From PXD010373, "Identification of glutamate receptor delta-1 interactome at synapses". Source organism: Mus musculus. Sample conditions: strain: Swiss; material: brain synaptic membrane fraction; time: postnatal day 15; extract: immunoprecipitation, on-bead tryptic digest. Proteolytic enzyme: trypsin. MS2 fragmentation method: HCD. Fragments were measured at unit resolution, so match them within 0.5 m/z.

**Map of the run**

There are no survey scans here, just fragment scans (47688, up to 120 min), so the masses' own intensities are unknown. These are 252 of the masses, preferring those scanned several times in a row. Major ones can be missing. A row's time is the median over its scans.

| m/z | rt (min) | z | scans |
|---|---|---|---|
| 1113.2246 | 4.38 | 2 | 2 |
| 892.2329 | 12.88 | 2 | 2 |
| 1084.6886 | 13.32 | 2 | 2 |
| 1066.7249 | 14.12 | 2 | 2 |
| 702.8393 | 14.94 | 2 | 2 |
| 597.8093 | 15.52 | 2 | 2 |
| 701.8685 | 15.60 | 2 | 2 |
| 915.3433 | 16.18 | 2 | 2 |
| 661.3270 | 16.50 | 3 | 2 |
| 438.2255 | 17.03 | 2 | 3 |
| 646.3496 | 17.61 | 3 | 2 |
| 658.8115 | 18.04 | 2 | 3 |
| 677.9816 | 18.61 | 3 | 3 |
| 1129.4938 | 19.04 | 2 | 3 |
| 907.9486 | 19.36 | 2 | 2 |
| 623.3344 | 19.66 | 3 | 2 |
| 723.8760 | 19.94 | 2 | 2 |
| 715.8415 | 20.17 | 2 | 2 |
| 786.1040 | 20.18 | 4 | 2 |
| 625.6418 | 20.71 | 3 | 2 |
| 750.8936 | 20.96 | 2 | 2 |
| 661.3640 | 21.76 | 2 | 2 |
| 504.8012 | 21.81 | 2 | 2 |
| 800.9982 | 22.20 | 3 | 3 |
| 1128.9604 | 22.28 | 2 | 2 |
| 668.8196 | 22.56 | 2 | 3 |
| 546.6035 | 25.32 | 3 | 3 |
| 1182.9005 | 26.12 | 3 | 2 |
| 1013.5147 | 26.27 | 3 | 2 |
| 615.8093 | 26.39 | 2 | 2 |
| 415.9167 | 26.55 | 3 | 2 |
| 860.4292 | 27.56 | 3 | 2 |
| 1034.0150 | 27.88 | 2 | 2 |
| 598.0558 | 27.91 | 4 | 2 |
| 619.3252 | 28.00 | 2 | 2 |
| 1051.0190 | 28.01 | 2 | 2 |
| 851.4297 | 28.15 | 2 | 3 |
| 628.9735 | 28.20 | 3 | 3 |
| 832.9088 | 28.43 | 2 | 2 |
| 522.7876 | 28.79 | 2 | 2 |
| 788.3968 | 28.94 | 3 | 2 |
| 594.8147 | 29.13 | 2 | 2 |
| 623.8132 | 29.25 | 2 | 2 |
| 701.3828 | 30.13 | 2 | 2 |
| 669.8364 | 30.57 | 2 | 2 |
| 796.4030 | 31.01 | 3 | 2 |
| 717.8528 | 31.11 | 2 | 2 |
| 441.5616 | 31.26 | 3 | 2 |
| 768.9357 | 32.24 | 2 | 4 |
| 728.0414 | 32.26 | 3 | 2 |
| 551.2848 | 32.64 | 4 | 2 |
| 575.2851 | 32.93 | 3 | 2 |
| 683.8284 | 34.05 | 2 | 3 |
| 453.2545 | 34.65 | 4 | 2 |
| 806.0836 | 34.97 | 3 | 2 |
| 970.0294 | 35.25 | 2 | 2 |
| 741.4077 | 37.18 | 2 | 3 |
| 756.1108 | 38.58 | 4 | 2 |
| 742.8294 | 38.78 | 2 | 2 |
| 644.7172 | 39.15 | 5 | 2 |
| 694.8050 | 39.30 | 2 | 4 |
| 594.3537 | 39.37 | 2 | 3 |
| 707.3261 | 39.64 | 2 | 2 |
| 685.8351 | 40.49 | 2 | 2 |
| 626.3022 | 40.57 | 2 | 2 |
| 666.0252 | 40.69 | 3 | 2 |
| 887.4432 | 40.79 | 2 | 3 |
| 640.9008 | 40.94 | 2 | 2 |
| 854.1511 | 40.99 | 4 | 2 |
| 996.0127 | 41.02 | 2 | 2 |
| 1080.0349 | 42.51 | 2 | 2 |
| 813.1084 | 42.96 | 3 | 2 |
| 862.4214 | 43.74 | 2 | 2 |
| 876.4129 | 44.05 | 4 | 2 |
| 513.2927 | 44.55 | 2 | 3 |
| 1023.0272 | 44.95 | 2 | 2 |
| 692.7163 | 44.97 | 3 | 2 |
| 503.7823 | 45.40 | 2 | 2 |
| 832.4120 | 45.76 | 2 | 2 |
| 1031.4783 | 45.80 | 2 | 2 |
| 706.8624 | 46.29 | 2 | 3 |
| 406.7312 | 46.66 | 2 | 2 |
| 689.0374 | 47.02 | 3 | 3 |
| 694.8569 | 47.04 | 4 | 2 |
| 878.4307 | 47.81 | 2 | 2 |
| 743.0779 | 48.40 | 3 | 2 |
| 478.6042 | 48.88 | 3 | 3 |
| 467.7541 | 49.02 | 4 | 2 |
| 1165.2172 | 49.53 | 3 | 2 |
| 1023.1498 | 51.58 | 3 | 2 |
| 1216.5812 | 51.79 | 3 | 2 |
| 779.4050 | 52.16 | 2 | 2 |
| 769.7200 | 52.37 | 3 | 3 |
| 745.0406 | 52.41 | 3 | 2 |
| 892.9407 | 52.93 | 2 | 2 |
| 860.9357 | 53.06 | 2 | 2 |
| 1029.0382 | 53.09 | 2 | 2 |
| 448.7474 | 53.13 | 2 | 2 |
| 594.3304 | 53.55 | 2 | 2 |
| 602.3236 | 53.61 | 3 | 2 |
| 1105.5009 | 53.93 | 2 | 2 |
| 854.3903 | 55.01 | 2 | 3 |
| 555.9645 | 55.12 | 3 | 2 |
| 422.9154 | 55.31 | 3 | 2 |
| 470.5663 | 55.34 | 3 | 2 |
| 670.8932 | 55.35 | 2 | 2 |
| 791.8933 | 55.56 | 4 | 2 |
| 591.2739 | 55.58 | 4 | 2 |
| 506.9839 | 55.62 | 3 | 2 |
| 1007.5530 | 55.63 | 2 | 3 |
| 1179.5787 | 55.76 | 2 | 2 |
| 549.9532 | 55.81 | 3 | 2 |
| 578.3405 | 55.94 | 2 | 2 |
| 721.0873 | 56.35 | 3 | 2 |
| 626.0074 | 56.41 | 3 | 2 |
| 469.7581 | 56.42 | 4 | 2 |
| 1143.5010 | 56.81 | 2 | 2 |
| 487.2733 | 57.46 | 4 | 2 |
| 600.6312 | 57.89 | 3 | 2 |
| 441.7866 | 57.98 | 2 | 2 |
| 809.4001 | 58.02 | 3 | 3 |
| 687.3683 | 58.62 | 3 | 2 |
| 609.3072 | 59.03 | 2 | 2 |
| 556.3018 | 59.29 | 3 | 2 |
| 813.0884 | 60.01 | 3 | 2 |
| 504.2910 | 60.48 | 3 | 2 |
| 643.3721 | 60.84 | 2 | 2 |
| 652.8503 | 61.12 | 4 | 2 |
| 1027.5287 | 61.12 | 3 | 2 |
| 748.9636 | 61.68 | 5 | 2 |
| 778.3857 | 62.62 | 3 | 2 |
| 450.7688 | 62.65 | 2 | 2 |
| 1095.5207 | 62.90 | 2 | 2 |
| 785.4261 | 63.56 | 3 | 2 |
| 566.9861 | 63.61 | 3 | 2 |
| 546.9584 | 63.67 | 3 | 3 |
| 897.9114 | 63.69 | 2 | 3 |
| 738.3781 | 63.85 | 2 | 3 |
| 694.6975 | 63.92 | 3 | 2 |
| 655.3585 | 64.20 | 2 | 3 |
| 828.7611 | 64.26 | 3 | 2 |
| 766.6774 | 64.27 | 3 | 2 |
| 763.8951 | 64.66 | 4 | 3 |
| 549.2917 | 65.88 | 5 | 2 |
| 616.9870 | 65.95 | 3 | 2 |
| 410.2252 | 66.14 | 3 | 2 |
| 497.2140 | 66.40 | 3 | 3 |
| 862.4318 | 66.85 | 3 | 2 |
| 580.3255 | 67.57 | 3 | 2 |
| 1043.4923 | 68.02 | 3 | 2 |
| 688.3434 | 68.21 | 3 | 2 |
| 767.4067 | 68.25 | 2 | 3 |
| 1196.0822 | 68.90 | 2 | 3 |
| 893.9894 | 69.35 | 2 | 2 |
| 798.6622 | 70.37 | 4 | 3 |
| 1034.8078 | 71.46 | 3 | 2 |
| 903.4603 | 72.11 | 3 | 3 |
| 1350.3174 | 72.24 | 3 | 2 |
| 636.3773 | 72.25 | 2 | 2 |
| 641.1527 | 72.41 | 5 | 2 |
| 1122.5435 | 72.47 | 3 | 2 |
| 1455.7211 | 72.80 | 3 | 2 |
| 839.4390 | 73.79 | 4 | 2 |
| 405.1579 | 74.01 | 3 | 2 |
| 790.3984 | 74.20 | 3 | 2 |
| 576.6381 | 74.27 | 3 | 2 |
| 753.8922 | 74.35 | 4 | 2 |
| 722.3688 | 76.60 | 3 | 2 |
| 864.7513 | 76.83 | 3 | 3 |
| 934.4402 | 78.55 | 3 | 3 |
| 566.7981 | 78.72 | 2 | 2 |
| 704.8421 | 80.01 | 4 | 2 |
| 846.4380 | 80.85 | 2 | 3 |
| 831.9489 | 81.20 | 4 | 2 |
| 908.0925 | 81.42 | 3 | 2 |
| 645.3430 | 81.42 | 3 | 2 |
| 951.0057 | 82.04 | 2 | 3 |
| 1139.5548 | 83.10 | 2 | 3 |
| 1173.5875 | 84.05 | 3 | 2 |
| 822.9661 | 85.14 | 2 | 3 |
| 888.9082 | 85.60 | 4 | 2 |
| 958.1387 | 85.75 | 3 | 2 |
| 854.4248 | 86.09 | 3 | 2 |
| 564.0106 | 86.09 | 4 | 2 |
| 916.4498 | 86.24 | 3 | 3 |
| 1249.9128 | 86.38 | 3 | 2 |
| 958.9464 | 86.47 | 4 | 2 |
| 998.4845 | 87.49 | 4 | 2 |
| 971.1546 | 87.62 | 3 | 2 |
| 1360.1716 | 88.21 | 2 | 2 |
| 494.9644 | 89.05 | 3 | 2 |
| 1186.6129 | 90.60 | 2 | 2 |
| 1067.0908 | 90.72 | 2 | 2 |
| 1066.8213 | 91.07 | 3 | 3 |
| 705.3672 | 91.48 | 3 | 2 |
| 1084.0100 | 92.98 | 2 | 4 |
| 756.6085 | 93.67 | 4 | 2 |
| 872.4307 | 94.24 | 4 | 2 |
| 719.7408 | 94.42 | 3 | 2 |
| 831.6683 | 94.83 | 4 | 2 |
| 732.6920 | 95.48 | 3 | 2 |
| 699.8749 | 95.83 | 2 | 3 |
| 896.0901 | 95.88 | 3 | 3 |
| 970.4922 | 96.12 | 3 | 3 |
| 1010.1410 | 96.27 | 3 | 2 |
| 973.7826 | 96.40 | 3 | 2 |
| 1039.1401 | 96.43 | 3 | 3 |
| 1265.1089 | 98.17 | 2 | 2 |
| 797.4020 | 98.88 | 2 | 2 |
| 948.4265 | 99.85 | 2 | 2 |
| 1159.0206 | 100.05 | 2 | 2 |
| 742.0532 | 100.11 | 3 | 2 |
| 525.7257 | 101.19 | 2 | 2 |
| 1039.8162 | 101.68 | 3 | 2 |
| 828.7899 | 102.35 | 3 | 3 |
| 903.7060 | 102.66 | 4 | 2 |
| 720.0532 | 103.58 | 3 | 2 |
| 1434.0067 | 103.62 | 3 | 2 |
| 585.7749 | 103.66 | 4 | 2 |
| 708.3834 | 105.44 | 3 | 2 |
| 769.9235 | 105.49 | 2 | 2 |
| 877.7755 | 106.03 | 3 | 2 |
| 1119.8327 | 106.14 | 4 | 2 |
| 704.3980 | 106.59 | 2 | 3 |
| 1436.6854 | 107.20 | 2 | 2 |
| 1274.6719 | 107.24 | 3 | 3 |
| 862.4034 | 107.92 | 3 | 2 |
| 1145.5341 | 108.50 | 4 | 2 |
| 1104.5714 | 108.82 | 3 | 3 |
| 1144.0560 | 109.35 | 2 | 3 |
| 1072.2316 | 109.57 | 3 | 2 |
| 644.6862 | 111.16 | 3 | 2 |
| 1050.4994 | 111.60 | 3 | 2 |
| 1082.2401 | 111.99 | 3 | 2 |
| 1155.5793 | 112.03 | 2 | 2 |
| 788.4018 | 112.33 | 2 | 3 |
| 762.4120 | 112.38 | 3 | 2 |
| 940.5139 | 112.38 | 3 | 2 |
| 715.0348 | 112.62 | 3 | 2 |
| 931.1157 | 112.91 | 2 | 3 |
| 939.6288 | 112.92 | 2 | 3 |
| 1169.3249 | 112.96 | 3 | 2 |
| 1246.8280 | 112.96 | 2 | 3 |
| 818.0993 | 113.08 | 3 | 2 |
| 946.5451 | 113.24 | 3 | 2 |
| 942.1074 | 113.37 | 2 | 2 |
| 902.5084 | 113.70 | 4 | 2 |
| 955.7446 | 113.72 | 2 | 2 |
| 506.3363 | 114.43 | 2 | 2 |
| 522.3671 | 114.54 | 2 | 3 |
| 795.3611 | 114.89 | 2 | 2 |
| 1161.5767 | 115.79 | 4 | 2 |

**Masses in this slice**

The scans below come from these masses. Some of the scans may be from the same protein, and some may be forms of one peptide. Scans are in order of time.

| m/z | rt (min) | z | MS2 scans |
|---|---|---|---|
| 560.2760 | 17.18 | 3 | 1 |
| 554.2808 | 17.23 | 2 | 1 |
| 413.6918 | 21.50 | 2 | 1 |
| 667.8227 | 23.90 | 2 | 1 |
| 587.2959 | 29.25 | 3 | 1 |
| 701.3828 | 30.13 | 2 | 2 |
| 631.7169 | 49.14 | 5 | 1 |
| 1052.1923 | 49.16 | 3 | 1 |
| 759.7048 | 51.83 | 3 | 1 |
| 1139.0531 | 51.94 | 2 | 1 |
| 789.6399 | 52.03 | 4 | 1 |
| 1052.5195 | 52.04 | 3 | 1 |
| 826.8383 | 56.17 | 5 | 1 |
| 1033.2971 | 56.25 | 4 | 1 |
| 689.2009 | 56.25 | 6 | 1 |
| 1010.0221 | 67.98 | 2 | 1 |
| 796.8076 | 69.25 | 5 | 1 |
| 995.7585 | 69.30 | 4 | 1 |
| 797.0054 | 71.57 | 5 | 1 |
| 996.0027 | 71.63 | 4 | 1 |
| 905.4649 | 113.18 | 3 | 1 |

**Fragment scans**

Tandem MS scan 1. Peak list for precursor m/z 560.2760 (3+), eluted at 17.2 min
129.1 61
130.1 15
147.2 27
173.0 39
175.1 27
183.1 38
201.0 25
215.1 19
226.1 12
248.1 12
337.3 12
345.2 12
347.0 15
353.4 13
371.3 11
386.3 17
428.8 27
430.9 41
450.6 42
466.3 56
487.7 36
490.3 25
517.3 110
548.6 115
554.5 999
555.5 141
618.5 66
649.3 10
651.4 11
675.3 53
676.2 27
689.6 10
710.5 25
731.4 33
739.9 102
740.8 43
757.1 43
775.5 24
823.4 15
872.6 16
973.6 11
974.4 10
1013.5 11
Possible peptides:
* EAENKQRLEDYQR: 99%
Peak annotations: a(2) (173.0), y(1) (175.1), b(2)-H2O (183.1), b(2) (201.0), b(7)^2 (428.8), y(3) (466.3), y(7)^2 (490.3), y(12)^3 (517.3), y(9)^2 (618.5), y(10)^2 (675.3), y(5) (710.5), y(11)^2 (739.9), y(12)^2 (775.5), y(6) (823.4)

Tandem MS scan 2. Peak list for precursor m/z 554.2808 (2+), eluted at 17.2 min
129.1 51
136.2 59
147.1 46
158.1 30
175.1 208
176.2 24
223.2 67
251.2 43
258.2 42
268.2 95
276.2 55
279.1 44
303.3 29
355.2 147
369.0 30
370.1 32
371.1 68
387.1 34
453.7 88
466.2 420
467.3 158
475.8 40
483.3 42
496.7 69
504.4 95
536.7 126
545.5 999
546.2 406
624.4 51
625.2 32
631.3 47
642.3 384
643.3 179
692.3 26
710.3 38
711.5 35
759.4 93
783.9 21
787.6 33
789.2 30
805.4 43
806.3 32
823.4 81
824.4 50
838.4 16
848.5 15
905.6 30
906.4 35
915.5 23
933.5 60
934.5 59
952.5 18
Relative to scan 1, this peptide measures about 571.26 Da lighter. The peaks in common include scan 1's y(1), y(3), y(5) and y(6).
Possible peptides:
* QRLEDYQR: 99%
Peak annotations: Imm-Y (136.2), y(1)-NH3 (158.1), y(1) (175.1), b(2)-NH3 (268.2), y(2) (303.3), y(3) (466.2), y(3) M+1 (467.3), precursor-H2O^2 (545.5), precursor-NH3^2 (546.2), b(5)-H2O (624.4), b(5) (642.3), b(5) M+1 (643.3), y(5)-H2O (692.3), y(5) (710.3), y(6) (823.4), y(6) M+1 (824.4), b(7)-H2O (915.5), b(7) (933.5)

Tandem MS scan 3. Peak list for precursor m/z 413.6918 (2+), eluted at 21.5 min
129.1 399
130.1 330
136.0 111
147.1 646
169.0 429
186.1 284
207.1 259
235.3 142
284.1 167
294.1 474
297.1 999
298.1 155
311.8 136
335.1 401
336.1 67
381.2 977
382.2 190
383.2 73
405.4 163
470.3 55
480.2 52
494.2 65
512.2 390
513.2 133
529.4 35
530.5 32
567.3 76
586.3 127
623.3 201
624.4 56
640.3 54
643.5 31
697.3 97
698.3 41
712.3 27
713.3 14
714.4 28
Possible peptides:
* EGQMSFK: 99%
Peak annotations: y(1)-H2O (129.1), y(1) (147.1), b(2)-H2O (169.0), y(2) (294.1), b(3)-H2O (297.1), y(5)-H2O^2 (311.8), y(3) (381.2), y(3) M+1 (382.2), precursor-NH3^2 (405.4), y(4)-H2O (494.2), y(4) (512.2), y(4) M+1 (513.2), y(5)-NH3 (623.3), y(5)-NH3 M+1 (624.4), y(5) (640.3), y(6) (697.3), y(6) M+1 (698.3)

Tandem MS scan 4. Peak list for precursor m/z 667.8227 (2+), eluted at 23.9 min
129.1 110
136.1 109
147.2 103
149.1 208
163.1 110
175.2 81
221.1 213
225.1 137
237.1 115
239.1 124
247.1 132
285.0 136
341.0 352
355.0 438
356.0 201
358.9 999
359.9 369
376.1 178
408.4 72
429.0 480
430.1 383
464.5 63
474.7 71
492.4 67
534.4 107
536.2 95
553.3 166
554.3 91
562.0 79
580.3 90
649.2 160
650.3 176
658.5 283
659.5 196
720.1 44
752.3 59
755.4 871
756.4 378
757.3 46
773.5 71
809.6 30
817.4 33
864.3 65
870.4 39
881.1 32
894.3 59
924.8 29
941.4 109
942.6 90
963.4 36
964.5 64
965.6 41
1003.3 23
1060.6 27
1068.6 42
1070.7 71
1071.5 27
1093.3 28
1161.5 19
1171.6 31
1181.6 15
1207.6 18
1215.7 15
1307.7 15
Possible peptides:
* YTEWPPEREK: 99%
Peak annotations: y(1)-H2O (129.1), y(1) (147.2), a(2) (237.1), b(2)-H2O (247.1), b(3)-H2O (376.1), y(8)^2 (536.2), b(4) (580.3), a(5) (649.2), y(6) (755.4), y(6) M+1 (756.4), y(7) (941.4), y(8) (1070.7), y(8) M+1 (1071.5)

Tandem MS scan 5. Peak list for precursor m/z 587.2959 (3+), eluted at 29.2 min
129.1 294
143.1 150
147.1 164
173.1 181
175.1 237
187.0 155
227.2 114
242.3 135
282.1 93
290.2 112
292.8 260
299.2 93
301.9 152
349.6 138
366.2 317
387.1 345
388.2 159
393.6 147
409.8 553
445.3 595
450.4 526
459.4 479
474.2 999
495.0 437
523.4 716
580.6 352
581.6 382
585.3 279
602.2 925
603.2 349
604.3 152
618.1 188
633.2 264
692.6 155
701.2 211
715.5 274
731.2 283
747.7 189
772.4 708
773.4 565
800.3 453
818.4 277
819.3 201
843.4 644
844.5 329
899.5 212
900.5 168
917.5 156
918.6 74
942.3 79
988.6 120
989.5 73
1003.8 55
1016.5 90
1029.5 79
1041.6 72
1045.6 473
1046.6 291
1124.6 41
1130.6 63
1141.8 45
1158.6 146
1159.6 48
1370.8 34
Possible peptides:
* VEHHDLSVAGLQSPDR: 99%
Peak annotations: y(1) (175.1), y(2) (290.2), y(5)^2 (301.9), b(3) (366.2), y(3) (387.1), b(7)^2 (409.8), b(8)-H2O^2 (450.4), b(8)^2 (459.4), y(4) (474.2), b(9)^2 (495.0), b(10)^2 (523.4), precursor-H2O^3 (581.6), y(5)-NH3 (585.3), y(5) (602.2), y(5) M+1 (603.2), y(6) (715.5), b(6) (731.2), y(7) (772.4), b(7)-H2O (800.3), b(7) (818.4), y(8) (843.4), y(8) M+1 (844.5), b(8) (917.5), b(8) M+1 (918.6), y(9) (942.3), b(9) (988.6), b(9) M+1 (989.5), y(10) (1029.5), b(10) (1045.6), b(10) M+1 (1046.6), y(11)-H2O (1124.6), a(11) (1130.6), b(11) (1158.6), b(11) M+1 (1159.6)

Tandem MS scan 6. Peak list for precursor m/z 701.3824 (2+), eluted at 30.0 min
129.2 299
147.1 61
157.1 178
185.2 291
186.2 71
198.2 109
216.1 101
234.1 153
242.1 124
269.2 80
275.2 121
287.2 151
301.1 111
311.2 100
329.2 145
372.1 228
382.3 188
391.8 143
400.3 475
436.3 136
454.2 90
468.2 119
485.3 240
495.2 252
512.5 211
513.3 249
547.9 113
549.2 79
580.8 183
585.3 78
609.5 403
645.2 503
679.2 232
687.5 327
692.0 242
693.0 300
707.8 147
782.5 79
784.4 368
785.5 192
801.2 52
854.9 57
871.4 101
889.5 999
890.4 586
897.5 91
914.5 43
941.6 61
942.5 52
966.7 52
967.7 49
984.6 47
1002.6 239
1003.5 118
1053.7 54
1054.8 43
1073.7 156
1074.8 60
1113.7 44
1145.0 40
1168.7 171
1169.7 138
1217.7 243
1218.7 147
Possible peptides:
* LAGSALPDKLSDKS: 99%
Peak annotations: a(2) (157.1), b(2) (185.2), y(2)-H2O (216.1), y(2) (234.1), b(3) (242.1), a(4) (301.1), b(4)-H2O (311.2), b(4) (329.2), b(5)-H2O (382.3), b(5) (400.3), y(4) (436.3), a(6) (485.3), b(6) (513.3), y(5) (549.2), y(11)^2 (580.8), y(12)^2 (609.5), y(13)^2 (645.2), y(8) (889.5), y(8) M+1 (890.4), b(10) (966.7), y(9)-H2O (984.6), y(9) (1002.6), y(9) M+1 (1003.5), b(11) (1053.7), b(11) M+1 (1054.8), y(10) (1073.7), y(10) M+1 (1074.8), b(12) (1168.7), b(12) M+1 (1169.7), y(12) (1217.7), y(12) M+1 (1218.7)

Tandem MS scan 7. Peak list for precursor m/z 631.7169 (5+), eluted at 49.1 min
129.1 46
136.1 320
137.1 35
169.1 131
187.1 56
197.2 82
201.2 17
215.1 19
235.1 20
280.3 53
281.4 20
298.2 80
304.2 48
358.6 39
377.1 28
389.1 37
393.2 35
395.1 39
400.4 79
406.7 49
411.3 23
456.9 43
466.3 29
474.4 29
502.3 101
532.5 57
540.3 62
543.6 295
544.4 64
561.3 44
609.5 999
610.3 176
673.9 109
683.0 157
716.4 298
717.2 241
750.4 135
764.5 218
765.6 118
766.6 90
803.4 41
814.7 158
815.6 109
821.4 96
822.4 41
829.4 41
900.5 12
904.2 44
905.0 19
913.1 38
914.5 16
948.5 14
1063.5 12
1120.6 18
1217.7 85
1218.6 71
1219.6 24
Possible peptides:
* EQHANGALKEGDGGYPVTIPGPHLPVSEER: 90%
Peak annotations: Imm-Y (136.1), y(2) (304.2), b(3)-H2O (377.1), b(3) (395.1), b(8)^2 (411.3), b(4) (466.3), y(4)-H2O (502.3), y(9)^2 (532.5), y(15)^3 (543.6), y(11)^2 (609.5), b(14)^2 (683.0), y(6) (716.4), b(15)^2 (764.5), b(8)-H2O (803.4), y(15)^2 (814.7), b(8) (821.4), b(8) M+1 (822.4), y(7) (829.4), b(18)-H2O^2 (904.2), b(18)^2 (913.1), y(10) (1120.6), y(11) (1217.7), y(11) M+1 (1218.6)

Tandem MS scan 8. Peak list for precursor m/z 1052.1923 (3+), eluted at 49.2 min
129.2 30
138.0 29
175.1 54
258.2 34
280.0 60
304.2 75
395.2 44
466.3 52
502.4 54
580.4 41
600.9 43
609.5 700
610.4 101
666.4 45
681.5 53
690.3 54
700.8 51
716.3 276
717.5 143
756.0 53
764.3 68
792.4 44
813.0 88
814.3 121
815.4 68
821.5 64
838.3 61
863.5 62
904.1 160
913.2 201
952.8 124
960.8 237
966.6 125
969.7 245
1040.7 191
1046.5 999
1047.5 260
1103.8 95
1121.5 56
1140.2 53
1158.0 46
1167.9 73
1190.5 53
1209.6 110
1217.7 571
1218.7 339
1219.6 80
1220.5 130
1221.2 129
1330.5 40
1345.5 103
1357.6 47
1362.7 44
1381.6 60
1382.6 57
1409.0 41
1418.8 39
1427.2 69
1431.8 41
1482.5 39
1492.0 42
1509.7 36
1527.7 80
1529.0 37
The same neutral mass as scan 7, in a different charge state and at about the same time. Shared peaks include that scan's b(3), b(4), b(8), b(18)^2, y(2), y(6) and y(11).
Possible peptides:
* EQHANGALKEGDGGYPVTIPGPHLPVSEER: 99%
Peak annotations: y(1) (175.1), b(2) (258.2), y(2) (304.2), b(3) (395.2), b(4) (466.3), b(5) (580.4), b(7)-H2O (690.3), y(6) (716.3), y(6) M+1 (717.5), b(16)^2 (813.0), b(8) (821.5), b(18)-H2O^2 (904.1), b(18)^2 (913.2), y(18)^2 (952.8), y(8) (966.6), b(19)^2 (969.7), y(21)^2 (1103.8), y(22)^2 (1167.9), y(11) (1217.7), y(11) M+1 (1218.7), b(24)^2 (1220.5), y(26)^2 (1345.5), y(13) (1431.8), b(15)-H2O (1509.7), b(15) (1527.7)

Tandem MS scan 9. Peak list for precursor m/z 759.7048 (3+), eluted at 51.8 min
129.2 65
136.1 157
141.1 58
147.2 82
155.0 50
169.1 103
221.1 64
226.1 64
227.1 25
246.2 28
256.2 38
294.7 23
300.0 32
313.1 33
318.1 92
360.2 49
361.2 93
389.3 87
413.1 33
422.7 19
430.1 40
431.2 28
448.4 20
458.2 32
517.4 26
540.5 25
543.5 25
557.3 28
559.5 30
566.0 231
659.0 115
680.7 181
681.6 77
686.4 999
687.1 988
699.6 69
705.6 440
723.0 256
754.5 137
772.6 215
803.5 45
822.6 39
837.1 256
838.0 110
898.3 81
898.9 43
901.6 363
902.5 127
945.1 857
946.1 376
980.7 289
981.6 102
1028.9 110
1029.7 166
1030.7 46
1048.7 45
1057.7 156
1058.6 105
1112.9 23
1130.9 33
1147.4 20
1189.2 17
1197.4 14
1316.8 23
Possible peptides:
* YGPASEEVQADSGIRDLENVK: 99%
Peak annotations: y(1)-H2O (129.2), Imm-Y (136.1), y(1) (147.2), b(2) (221.1), y(2) (246.2), b(3) (318.1), y(3) (360.2), a(4) (361.2), b(4) (389.3), b(5)-H2O (458.2), y(10)^2 (566.0), y(12)^2 (659.0), y(19)^3 (686.4), y(20)^3 (705.6), y(13)^2 (723.0), y(14)^2 (772.6), y(15)^2 (837.1), y(16)^2 (901.6), y(17)^2 (945.1), y(18)^2 (980.7), y(19)^2 (1028.9), y(20)-H2O^2 (1048.7), b(11) (1147.4), y(12) (1316.8)

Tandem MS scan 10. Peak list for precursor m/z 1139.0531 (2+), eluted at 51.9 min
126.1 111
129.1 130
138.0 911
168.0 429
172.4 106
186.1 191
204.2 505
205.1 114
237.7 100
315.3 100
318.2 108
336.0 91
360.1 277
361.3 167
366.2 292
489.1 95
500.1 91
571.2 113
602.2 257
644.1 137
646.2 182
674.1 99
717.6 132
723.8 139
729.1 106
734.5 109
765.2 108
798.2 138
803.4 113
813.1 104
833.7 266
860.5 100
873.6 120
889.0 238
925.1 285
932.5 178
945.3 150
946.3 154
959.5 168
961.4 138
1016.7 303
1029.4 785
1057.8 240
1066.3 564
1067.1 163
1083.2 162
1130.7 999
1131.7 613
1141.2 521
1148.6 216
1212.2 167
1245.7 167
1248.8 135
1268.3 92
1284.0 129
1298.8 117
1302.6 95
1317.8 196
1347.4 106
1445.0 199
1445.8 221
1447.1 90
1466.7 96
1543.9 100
Same neutral mass as scan 9, in a different charge state and at about the same time. Shared peaks include scan 9's b(3), y(3), y(17)^2 and y(19)^2.
Possible peptides:
* YGPASEEVQADSGIRDLENVK: 99%
Peak annotations: y(1)-H2O (129.1), b(3) (318.2), y(3) (360.1), y(4) (489.1), y(5) (602.2), y(6) (717.6), b(7) (734.5), b(8) (833.7), y(7) (873.6), y(17)^2 (945.3), b(9) (961.4), b(19)^2 (1016.7), y(19)^2 (1029.4), y(20)^2 (1057.8), b(20)^2 (1066.3), y(10) (1130.7), y(10) M+1 (1131.7), y(11) (1245.7), y(12)-H2O (1298.8), y(13) (1445.0), y(14) (1543.9)

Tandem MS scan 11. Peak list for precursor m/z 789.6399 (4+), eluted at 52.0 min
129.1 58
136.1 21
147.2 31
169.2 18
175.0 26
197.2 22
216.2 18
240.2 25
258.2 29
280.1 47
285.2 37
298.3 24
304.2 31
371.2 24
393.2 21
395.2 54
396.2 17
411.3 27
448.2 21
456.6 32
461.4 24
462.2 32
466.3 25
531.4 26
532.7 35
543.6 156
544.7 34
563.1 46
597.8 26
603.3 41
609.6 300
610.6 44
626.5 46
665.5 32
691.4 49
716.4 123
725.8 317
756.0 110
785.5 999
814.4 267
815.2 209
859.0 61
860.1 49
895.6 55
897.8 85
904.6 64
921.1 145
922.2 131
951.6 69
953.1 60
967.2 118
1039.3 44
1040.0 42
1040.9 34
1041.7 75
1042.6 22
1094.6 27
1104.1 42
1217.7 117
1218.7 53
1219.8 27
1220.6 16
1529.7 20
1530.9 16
Against scan 8, this peptide measures about 0.98 Da heavier. The peaks in common include scan 8's b(2), b(3), b(4), y(1), y(2), y(6), y(11) and y(18)^2.
Possible peptides:
* EQHAN[Deamidated]GALKEGDGGYPVTIPGPHLPVSEER: 80%
Peak annotations: Imm-Y (136.1), y(1) (175.0), b(2)-H2O (240.2), b(2) (258.2), y(2) (304.2), b(3) (395.2), b(3) M+1 (396.2), b(4)-H2O (448.2), b(4) (466.3), y(15)^3 (543.6), b(18)^3 or y(11)^2 (609.6), b(12)^2 (626.5), b(7)-H2O (691.4), y(6) (716.4), b(15)-H2O^2 (756.0), precursor-H2O^4 (785.5), y(15)^2 or b(24)^3 (814.4), y(26)^3 (897.8), b(18)-H2O^2 (904.6), y(27)^3 (921.1), y(18)^2 (953.1), y(28)^3 (967.2), y(20)^2 (1039.3), y(11) (1217.7), y(11) M+1 (1218.7)

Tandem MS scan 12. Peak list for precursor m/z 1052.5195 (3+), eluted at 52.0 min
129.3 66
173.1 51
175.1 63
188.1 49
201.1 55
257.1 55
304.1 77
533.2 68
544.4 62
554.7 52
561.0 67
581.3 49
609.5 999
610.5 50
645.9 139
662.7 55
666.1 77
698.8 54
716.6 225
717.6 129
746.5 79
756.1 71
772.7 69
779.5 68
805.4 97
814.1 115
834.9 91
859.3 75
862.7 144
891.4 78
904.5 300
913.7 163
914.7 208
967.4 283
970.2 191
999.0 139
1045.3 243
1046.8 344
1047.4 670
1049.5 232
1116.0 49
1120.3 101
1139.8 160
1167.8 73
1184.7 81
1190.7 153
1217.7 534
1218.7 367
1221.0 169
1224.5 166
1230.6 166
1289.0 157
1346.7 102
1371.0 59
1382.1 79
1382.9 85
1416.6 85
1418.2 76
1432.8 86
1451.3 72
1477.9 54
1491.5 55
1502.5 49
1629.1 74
Against scan 8, this peptide measures about 0.98 Da heavier. Shared peaks include that scan's b(18)^2, y(1), y(2), y(11) and y(22)^2.
Possible peptides:
* EQHAN[Deamidated]GALKEGDGGYPVTIPGPHLPVSEER: 75%
* EQ[Deamidated]HANGALKEGDGGYPVTIPGPHLPVSEER: 5%
Peak annotations under the best match: y(1) (175.1), y(2) (304.1), y(10)^2 (561.0), b(5) (581.3), b(18)^3 or y(11)^2 (609.5), b(13)-H2O^2 (645.9), y(12)^2 (666.1), y(6) or y(13)^2 (716.6), b(15)-H2O^2 (756.1), b(8)-NH3 or y(15)-H2O^2 (805.4), y(25)^3 (859.3), b(17)^2 (862.7), b(18)-H2O^2 (904.5), b(18)^2 (913.7), b(19)^2 (970.2), precursor-H2O^3 (1046.8), b(21)^2 (1047.4), y(22)^2 (1167.8), y(11) (1217.7), y(11) M+1 (1218.7), b(24)^2 (1221.0), y(23)^2 (1224.5), b(29)^2 (1491.5)

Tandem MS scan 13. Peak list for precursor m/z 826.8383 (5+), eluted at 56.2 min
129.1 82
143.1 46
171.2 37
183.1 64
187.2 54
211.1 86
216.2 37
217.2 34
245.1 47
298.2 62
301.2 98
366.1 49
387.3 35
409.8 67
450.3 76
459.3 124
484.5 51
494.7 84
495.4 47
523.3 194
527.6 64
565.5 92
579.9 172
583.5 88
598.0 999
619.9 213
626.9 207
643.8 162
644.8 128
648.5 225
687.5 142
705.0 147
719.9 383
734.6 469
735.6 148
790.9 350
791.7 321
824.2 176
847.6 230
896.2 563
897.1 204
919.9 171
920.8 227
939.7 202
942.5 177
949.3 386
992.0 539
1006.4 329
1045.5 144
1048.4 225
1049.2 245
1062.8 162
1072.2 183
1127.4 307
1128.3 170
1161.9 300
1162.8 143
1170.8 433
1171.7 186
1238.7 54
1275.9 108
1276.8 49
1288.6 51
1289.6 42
Against scan 5, this peptide measures about 2370.29 Da heavier. The peaks in common include that scan's b(3), b(7)^2, b(8)^2, b(9)^2, b(10) and b(10)^2.
Possible peptides:
* VEHHDLSVAGLQSPDRVLGLESPLISSKPQSHSLNTPGK: 99%
Peak annotations: y(1)-H2O (129.1), y(2)-NH3 (187.2), b(2)-H2O (211.1), y(3) (301.2), b(3) (366.1), b(7)^2 (409.8), b(8)^2 (459.3), b(9)^2 (494.7), b(10)^2 (523.3), b(11)^2 (579.9), y(11)^2 (583.5), b(12)^2 (643.8), b(13)^2 (687.5), y(14)^2 (734.6), y(15)^2 (790.9), y(16)^2 (847.6), y(17)^2 (896.2), y(26)^3 (919.9), y(18)^2 (939.7), y(27)^3 (949.3), y(28)^3 (992.0), b(19)^2 (1006.4), b(10) (1045.5), y(30)^3 (1048.4), b(20)^2 (1062.8), y(31)^3 (1072.2), b(21)^2 (1127.4), b(22)^2 (1170.8), b(24)^2 (1275.9)

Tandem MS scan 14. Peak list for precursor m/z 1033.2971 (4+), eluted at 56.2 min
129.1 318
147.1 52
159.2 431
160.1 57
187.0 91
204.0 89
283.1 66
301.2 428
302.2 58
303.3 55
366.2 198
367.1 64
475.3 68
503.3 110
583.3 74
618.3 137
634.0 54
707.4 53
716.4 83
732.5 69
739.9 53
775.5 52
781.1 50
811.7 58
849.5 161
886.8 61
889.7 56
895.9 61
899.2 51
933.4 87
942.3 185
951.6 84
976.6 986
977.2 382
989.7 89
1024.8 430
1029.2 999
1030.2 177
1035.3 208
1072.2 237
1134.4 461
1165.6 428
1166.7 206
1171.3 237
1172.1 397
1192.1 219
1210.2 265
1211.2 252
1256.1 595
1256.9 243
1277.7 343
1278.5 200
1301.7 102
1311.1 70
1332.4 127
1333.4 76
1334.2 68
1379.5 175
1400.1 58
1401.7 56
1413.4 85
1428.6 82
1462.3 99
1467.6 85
The same neutral mass as scan 13, in a different charge state and at about the same time. Shared peaks include scan 13's b(3), y(3), y(11)^2, y(17)^2 and y(31)^3.
Possible peptides:
* VEHHDLSVAGLQSPDRVLGLESPLISSKPQSHSLNTPGK: 90%
Peak annotations: y(1)-H2O (129.1), y(1) (147.1), y(2)-NH3 (187.0), y(2) (204.0), y(3)-H2O (283.1), y(3) (301.2), b(3) (366.2), b(3) M+1 (367.1), a(4) (475.3), b(4) (503.3), y(11)^2 (583.3), b(5) (618.3), y(20)^3 (707.4), y(7) (716.4), b(22)^3 (781.1), y(24)^3 (849.5), y(17)^2 (895.9), y(31)^3 (1072.2), y(33)^3 (1134.4), y(11) (1165.6), y(11) M+1 (1166.7), y(34)^3 (1172.1), y(35)^3 or b(23)-H2O^2 (1210.2), y(36)^3 (1256.1), b(36)^3 (1277.7), y(37)^3 (1301.7), b(25)^2 (1332.4), y(26)^2 (1379.5), y(14) (1467.6)

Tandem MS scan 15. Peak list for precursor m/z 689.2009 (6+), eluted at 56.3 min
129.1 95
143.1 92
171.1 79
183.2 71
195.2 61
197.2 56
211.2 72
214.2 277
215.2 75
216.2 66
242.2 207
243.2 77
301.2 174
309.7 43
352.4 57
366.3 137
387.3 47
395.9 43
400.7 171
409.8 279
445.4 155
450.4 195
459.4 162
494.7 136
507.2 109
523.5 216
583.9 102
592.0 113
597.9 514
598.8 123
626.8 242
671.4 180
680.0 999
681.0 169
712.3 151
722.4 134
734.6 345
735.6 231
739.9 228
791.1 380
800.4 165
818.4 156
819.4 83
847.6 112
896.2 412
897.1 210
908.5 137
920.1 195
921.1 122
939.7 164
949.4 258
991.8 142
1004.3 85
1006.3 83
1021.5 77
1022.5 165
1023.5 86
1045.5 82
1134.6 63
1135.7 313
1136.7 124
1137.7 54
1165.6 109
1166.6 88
Same neutral mass as scan 14, in a different charge state and at about the same time. Shared peaks include scan 14's y(3), y(11) and y(17)^2.
Possible peptides:
* VEHHDLSVAGLQSPDRVLGLESPLISSKPQSHSLNTPGK: 99%
Peak annotations: y(1)-H2O (129.1), b(2)-H2O (211.2), y(3) (301.2), b(5)^2 (309.7), b(6)^2 or b(3) (366.3), b(7)^2 (409.8), b(8)^2 (459.4), b(9)^2 (494.7), b(10)^2 (523.5), y(14)^2 (734.6), y(15)^2 (791.1), b(7)-H2O (800.4), b(7) (818.4), b(7) M+1 (819.4), y(16)^2 (847.6), y(17)^2 (896.2), y(26)^3 (920.1), y(18)^2 (939.7), y(28)^3 (991.8), y(19)^2 (1004.3), b(19)^2 (1006.3), b(10) (1045.5), y(11) (1165.6), y(11) M+1 (1166.6)

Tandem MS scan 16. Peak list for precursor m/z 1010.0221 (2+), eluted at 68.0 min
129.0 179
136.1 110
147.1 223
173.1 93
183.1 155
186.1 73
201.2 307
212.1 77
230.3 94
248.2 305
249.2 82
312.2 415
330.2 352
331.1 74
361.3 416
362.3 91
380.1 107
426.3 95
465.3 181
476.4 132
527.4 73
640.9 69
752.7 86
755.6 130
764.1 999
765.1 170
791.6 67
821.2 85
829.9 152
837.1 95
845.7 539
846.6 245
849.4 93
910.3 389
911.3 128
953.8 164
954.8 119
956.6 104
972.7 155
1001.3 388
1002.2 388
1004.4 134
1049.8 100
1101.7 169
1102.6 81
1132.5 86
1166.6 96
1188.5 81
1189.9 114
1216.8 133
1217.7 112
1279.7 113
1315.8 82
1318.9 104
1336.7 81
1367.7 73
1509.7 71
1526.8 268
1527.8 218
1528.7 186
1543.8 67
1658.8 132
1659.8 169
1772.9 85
Possible peptides:
* LSEYPNVDELRNLDLTK: 99%
Peak annotations: y(1)-H2O (129.0), Imm-Y (136.1), y(1) (147.1), a(2) (173.1), b(2)-H2O (183.1), b(2) (201.2), y(2)-H2O (230.3), y(2) (248.2), b(3)-H2O (312.2), b(3) (330.2), y(3) (361.3), y(3) M+1 (362.3), a(4) (465.3), y(4) (476.4), y(13)^2 (764.1), y(14)^2 (845.7), y(15)^2 (910.3), y(16)^2 (953.8), y(8) (972.7), precursor-H2O^2 (1001.3), y(9) (1101.7), y(9) M+1 (1102.6), y(10) (1216.8), y(10) M+1 (1217.7), y(11) (1315.8), y(13)-NH3 (1509.7), y(13) (1526.8), y(13) M+1 (1527.8), b(13) (1543.8), b(14) (1658.8), b(14) M+1 (1659.8)

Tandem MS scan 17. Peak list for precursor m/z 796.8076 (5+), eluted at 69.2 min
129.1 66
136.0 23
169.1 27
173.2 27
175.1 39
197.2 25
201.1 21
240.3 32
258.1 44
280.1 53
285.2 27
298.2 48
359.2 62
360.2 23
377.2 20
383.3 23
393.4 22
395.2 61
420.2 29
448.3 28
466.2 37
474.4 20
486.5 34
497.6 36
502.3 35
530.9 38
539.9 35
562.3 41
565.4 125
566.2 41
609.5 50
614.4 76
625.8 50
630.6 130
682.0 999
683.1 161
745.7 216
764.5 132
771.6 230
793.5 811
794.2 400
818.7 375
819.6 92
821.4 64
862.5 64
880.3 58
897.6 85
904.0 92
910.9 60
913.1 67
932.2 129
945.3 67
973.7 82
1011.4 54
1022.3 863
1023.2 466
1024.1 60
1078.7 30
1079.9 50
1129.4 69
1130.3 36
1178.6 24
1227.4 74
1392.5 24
Relative to scan 8, this peptide measures about 825.45 Da heavier. Shared peaks include that scan's b(2), b(3), b(4), b(8), b(18)^2 and y(1).
Possible peptides:
* EQHANGALKEGDGGYPVTIPGPHLPVSEERWALDALR: 99%
Peak annotations: Imm-Y (136.0), y(1) (175.1), b(2) (258.1), y(3) (359.2), b(3)-H2O (377.2), b(3) (395.2), b(4) (466.2), y(4) (474.4), b(10)^2 (539.9), b(5)-H2O (562.3), y(9)^2 (565.4), b(12)^2 (625.8), y(18)^3 (682.0), b(15)^2 (764.5), y(13)^2 (771.6), precursor-H2O^5 (793.5), y(22)^3 (818.7), b(8) (821.4), b(17)^2 (862.5), b(18)-H2O^2 (904.0), b(18)^2 (913.1), y(17)^2 (973.7), y(18)^2 (1022.3), y(21)^2 (1178.6), y(22)^2 (1227.4)

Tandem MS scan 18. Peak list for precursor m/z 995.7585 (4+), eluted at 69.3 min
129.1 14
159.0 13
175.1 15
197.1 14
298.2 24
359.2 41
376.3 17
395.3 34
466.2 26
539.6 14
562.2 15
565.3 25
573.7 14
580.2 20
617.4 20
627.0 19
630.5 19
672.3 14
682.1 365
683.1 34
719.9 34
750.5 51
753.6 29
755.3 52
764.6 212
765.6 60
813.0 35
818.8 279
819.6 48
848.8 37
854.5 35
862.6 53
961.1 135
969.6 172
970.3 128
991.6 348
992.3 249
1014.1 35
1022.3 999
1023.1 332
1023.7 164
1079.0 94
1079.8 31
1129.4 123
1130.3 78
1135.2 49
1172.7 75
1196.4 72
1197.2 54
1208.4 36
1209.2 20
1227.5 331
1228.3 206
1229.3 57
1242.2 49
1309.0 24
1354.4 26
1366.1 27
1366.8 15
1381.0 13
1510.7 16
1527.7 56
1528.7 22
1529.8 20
The same neutral mass as scan 17, in a different charge state and at about the same time. Recurring here: scan 17's b(17)^2, y(1), y(3), y(9)^2, y(18)^2, y(18)^3, y(22)^2 and y(22)^3.
Possible peptides:
* EQHANGALKEGDGGYPVTIPGPHLPVSEERWALDALR: 90%
Peak annotations: y(1) (175.1), y(3) (359.2), b(3) (395.3), b(4) (466.2), y(9)^2 (565.3), b(5) (580.2), y(18)^3 (682.1), b(15)^2 (764.6), y(22)^3 (818.8), b(17)^2 (862.6), b(19)^2 (969.6), precursor-H2O^4 (991.6), y(18)^2 (1022.3), y(19)^2 (1079.0), y(20)^2 (1129.4), y(22)^2 (1227.5), y(25)^2 (1366.1), b(15) (1527.7), b(15) M+1 (1528.7)

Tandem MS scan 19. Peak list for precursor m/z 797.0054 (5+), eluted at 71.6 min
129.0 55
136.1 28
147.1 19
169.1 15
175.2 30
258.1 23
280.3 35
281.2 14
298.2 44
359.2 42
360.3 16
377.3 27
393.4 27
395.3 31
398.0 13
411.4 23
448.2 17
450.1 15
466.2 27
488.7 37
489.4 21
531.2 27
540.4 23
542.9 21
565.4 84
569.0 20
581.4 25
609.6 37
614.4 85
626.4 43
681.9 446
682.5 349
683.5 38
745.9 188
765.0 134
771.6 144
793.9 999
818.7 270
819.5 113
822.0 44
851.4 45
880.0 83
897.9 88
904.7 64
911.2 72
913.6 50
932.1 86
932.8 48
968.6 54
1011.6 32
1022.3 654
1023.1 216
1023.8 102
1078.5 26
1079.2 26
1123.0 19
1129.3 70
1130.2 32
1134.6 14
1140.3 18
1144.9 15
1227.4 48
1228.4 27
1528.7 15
Relative to scan 18, this peptide measures about 0.99 Da heavier. The peaks in common include scan 18's y(3), y(9)^2, y(18)^2, y(18)^3, y(19)^2, y(20)^2, y(22)^2 and y(22)^3.
Possible peptides:
* EQHAN[Deamidated]GALKEGDGGYPVTIPGPHLPVSEERWALDALR: 95%
Peak annotations: Imm-Y (136.1), y(1) (175.2), b(2) (258.1), y(3) (359.2), b(3) (395.3), b(4) (466.2), b(10)^2 (540.4), y(9)^2 (565.4), b(11)^2 (569.0), b(5) (581.4), b(12)^2 (626.4), y(18)^3 (681.9), b(15)^2 (765.0), y(13)^2 (771.6), y(22)^3 (818.7), b(18)^2 (913.6), y(18)^2 (1022.3), y(19)^2 (1078.5), y(20)^2 (1129.3), y(22)^2 (1227.4), b(15) (1528.7)

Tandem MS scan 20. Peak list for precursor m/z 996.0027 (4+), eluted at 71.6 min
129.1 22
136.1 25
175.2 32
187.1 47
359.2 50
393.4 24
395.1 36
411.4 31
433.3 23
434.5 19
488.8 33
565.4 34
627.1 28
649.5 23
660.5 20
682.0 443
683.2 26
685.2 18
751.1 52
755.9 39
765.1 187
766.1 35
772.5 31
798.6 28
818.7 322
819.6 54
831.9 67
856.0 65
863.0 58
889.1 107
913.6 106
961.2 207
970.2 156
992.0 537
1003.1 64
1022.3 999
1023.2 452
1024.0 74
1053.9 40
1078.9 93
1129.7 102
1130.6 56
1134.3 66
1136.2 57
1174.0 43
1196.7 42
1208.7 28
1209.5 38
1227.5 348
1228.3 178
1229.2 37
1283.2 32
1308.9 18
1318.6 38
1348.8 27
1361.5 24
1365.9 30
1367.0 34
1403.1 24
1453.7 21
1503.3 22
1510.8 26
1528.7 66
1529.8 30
Same neutral mass as scan 19, at another charge and at about the same time. Recurring here: that scan's y(1), y(3), y(9)^2, y(18)^2, y(18)^3, y(19)^2, y(22)^2 and y(22)^3.
Possible peptides:
* EQHAN[Deamidated]GALKEGDGGYPVTIPGPHLPVSEERWALDALR: 75%
Peak annotations: Imm-Y (136.1), y(1) (175.2), y(3) (359.2), b(3) (395.1), y(9)^2 (565.4), y(18)^3 (682.0), b(15)^2 (765.1), y(22)^3 (818.7), b(17)^2 (863.0), b(18)^2 (913.6), b(19)-H2O^2 (961.2), b(19)^2 (970.2), y(18)^2 (1022.3), y(19)^2 (1078.9), y(9) (1129.7), y(9) M+1 (1130.6), y(22)^2 (1227.5), b(15)-H2O (1510.8), b(15) (1528.7), b(15) M+1 (1529.8)

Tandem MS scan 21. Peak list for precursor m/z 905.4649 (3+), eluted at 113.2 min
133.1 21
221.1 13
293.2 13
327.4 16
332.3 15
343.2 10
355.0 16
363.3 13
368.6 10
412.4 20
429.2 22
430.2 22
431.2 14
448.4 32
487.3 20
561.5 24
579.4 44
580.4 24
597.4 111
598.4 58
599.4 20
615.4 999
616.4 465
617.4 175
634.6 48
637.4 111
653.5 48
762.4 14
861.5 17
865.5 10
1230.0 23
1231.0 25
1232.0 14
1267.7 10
Possible peptides:
* ALFVISMSDNGAQIYELVAQTVSEK via the M+1 peak: 90%
Peak annotations: b(3) (332.3)

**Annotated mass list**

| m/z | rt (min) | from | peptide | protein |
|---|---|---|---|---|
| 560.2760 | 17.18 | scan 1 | EAENKQRLEDYQR | Arhgef12 |
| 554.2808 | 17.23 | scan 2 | QRLEDYQR | Arhgef12 |
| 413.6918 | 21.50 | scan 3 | EGQMSFK | Arhgef12 |
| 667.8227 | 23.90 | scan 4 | YTEWPPEREK | Arhgef12 |
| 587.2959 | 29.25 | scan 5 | VEHHDLSVAGLQSPDR | Arhgef12 |
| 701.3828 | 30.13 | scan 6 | LAGSALPDKLSDKS | Arhgef12 |
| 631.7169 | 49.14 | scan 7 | EQHANGALKEGDGGYPVTIPGPHLPVSEER | Arhgef12 |
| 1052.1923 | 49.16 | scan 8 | EQHANGALKEGDGGYPVTIPGPHLPVSEER | Arhgef12 |
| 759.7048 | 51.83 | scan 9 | YGPASEEVQADSGIRDLENVK | Arhgef12 |
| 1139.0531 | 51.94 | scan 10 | YGPASEEVQADSGIRDLENVK | Arhgef12 |
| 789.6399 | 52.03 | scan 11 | EQHAN[Deamidated]GALKEGDGGYPVTIPGPHLPVSEER (uncertain) | Arhgef12, if the peptide is right |
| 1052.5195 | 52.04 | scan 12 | EQHAN[Deamidated]GALKEGDGGYPVTIPGPHLPVSEER (uncertain) | Arhgef12, if the peptide is right |
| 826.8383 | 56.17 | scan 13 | VEHHDLSVAGLQSPDRVLGLESPLISSKPQSHSLNTPGK | Arhgef12 |
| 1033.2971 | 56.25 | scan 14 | VEHHDLSVAGLQSPDRVLGLESPLISSKPQSHSLNTPGK | Arhgef12 |
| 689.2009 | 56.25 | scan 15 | VEHHDLSVAGLQSPDRVLGLESPLISSKPQSHSLNTPGK | Arhgef12 |
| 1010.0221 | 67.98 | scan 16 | LSEYPNVDELRNLDLTK | Arhgef12 |
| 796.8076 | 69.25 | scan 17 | EQHANGALKEGDGGYPVTIPGPHLPVSEERWALDALR | Arhgef12 |
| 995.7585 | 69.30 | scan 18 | EQHANGALKEGDGGYPVTIPGPHLPVSEERWALDALR | Arhgef12 |
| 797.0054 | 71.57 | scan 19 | EQHAN[Deamidated]GALKEGDGGYPVTIPGPHLPVSEERWALDALR | Arhgef12 |
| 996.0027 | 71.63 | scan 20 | EQHAN[Deamidated]GALKEGDGGYPVTIPGPHLPVSEERWALDALR (uncertain) | Arhgef12, if the peptide is right |
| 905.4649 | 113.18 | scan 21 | ALFVISMSDNGAQIYELVAQTVSEK via the M+1 peak | Arhgef12 |

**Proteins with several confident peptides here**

- Scans 1, 2, 3, 4, 5, 6, 7, 8, 9, 10, 13, 14, 15, 16, 17, 18, 19 and 21: 12 peptides of Rho guanine nucleotide exchange factor 12 (Arhgef12, Q8R4H2). These scans cover residues 950-959, 980-992, 1001-1017, 1096-1120, 1164-1202, 1218-1254, 1284-1304, 1310-1316 and 1530-1543 of its 1543 residues. Scans 11, 12 and 20 may belong here too.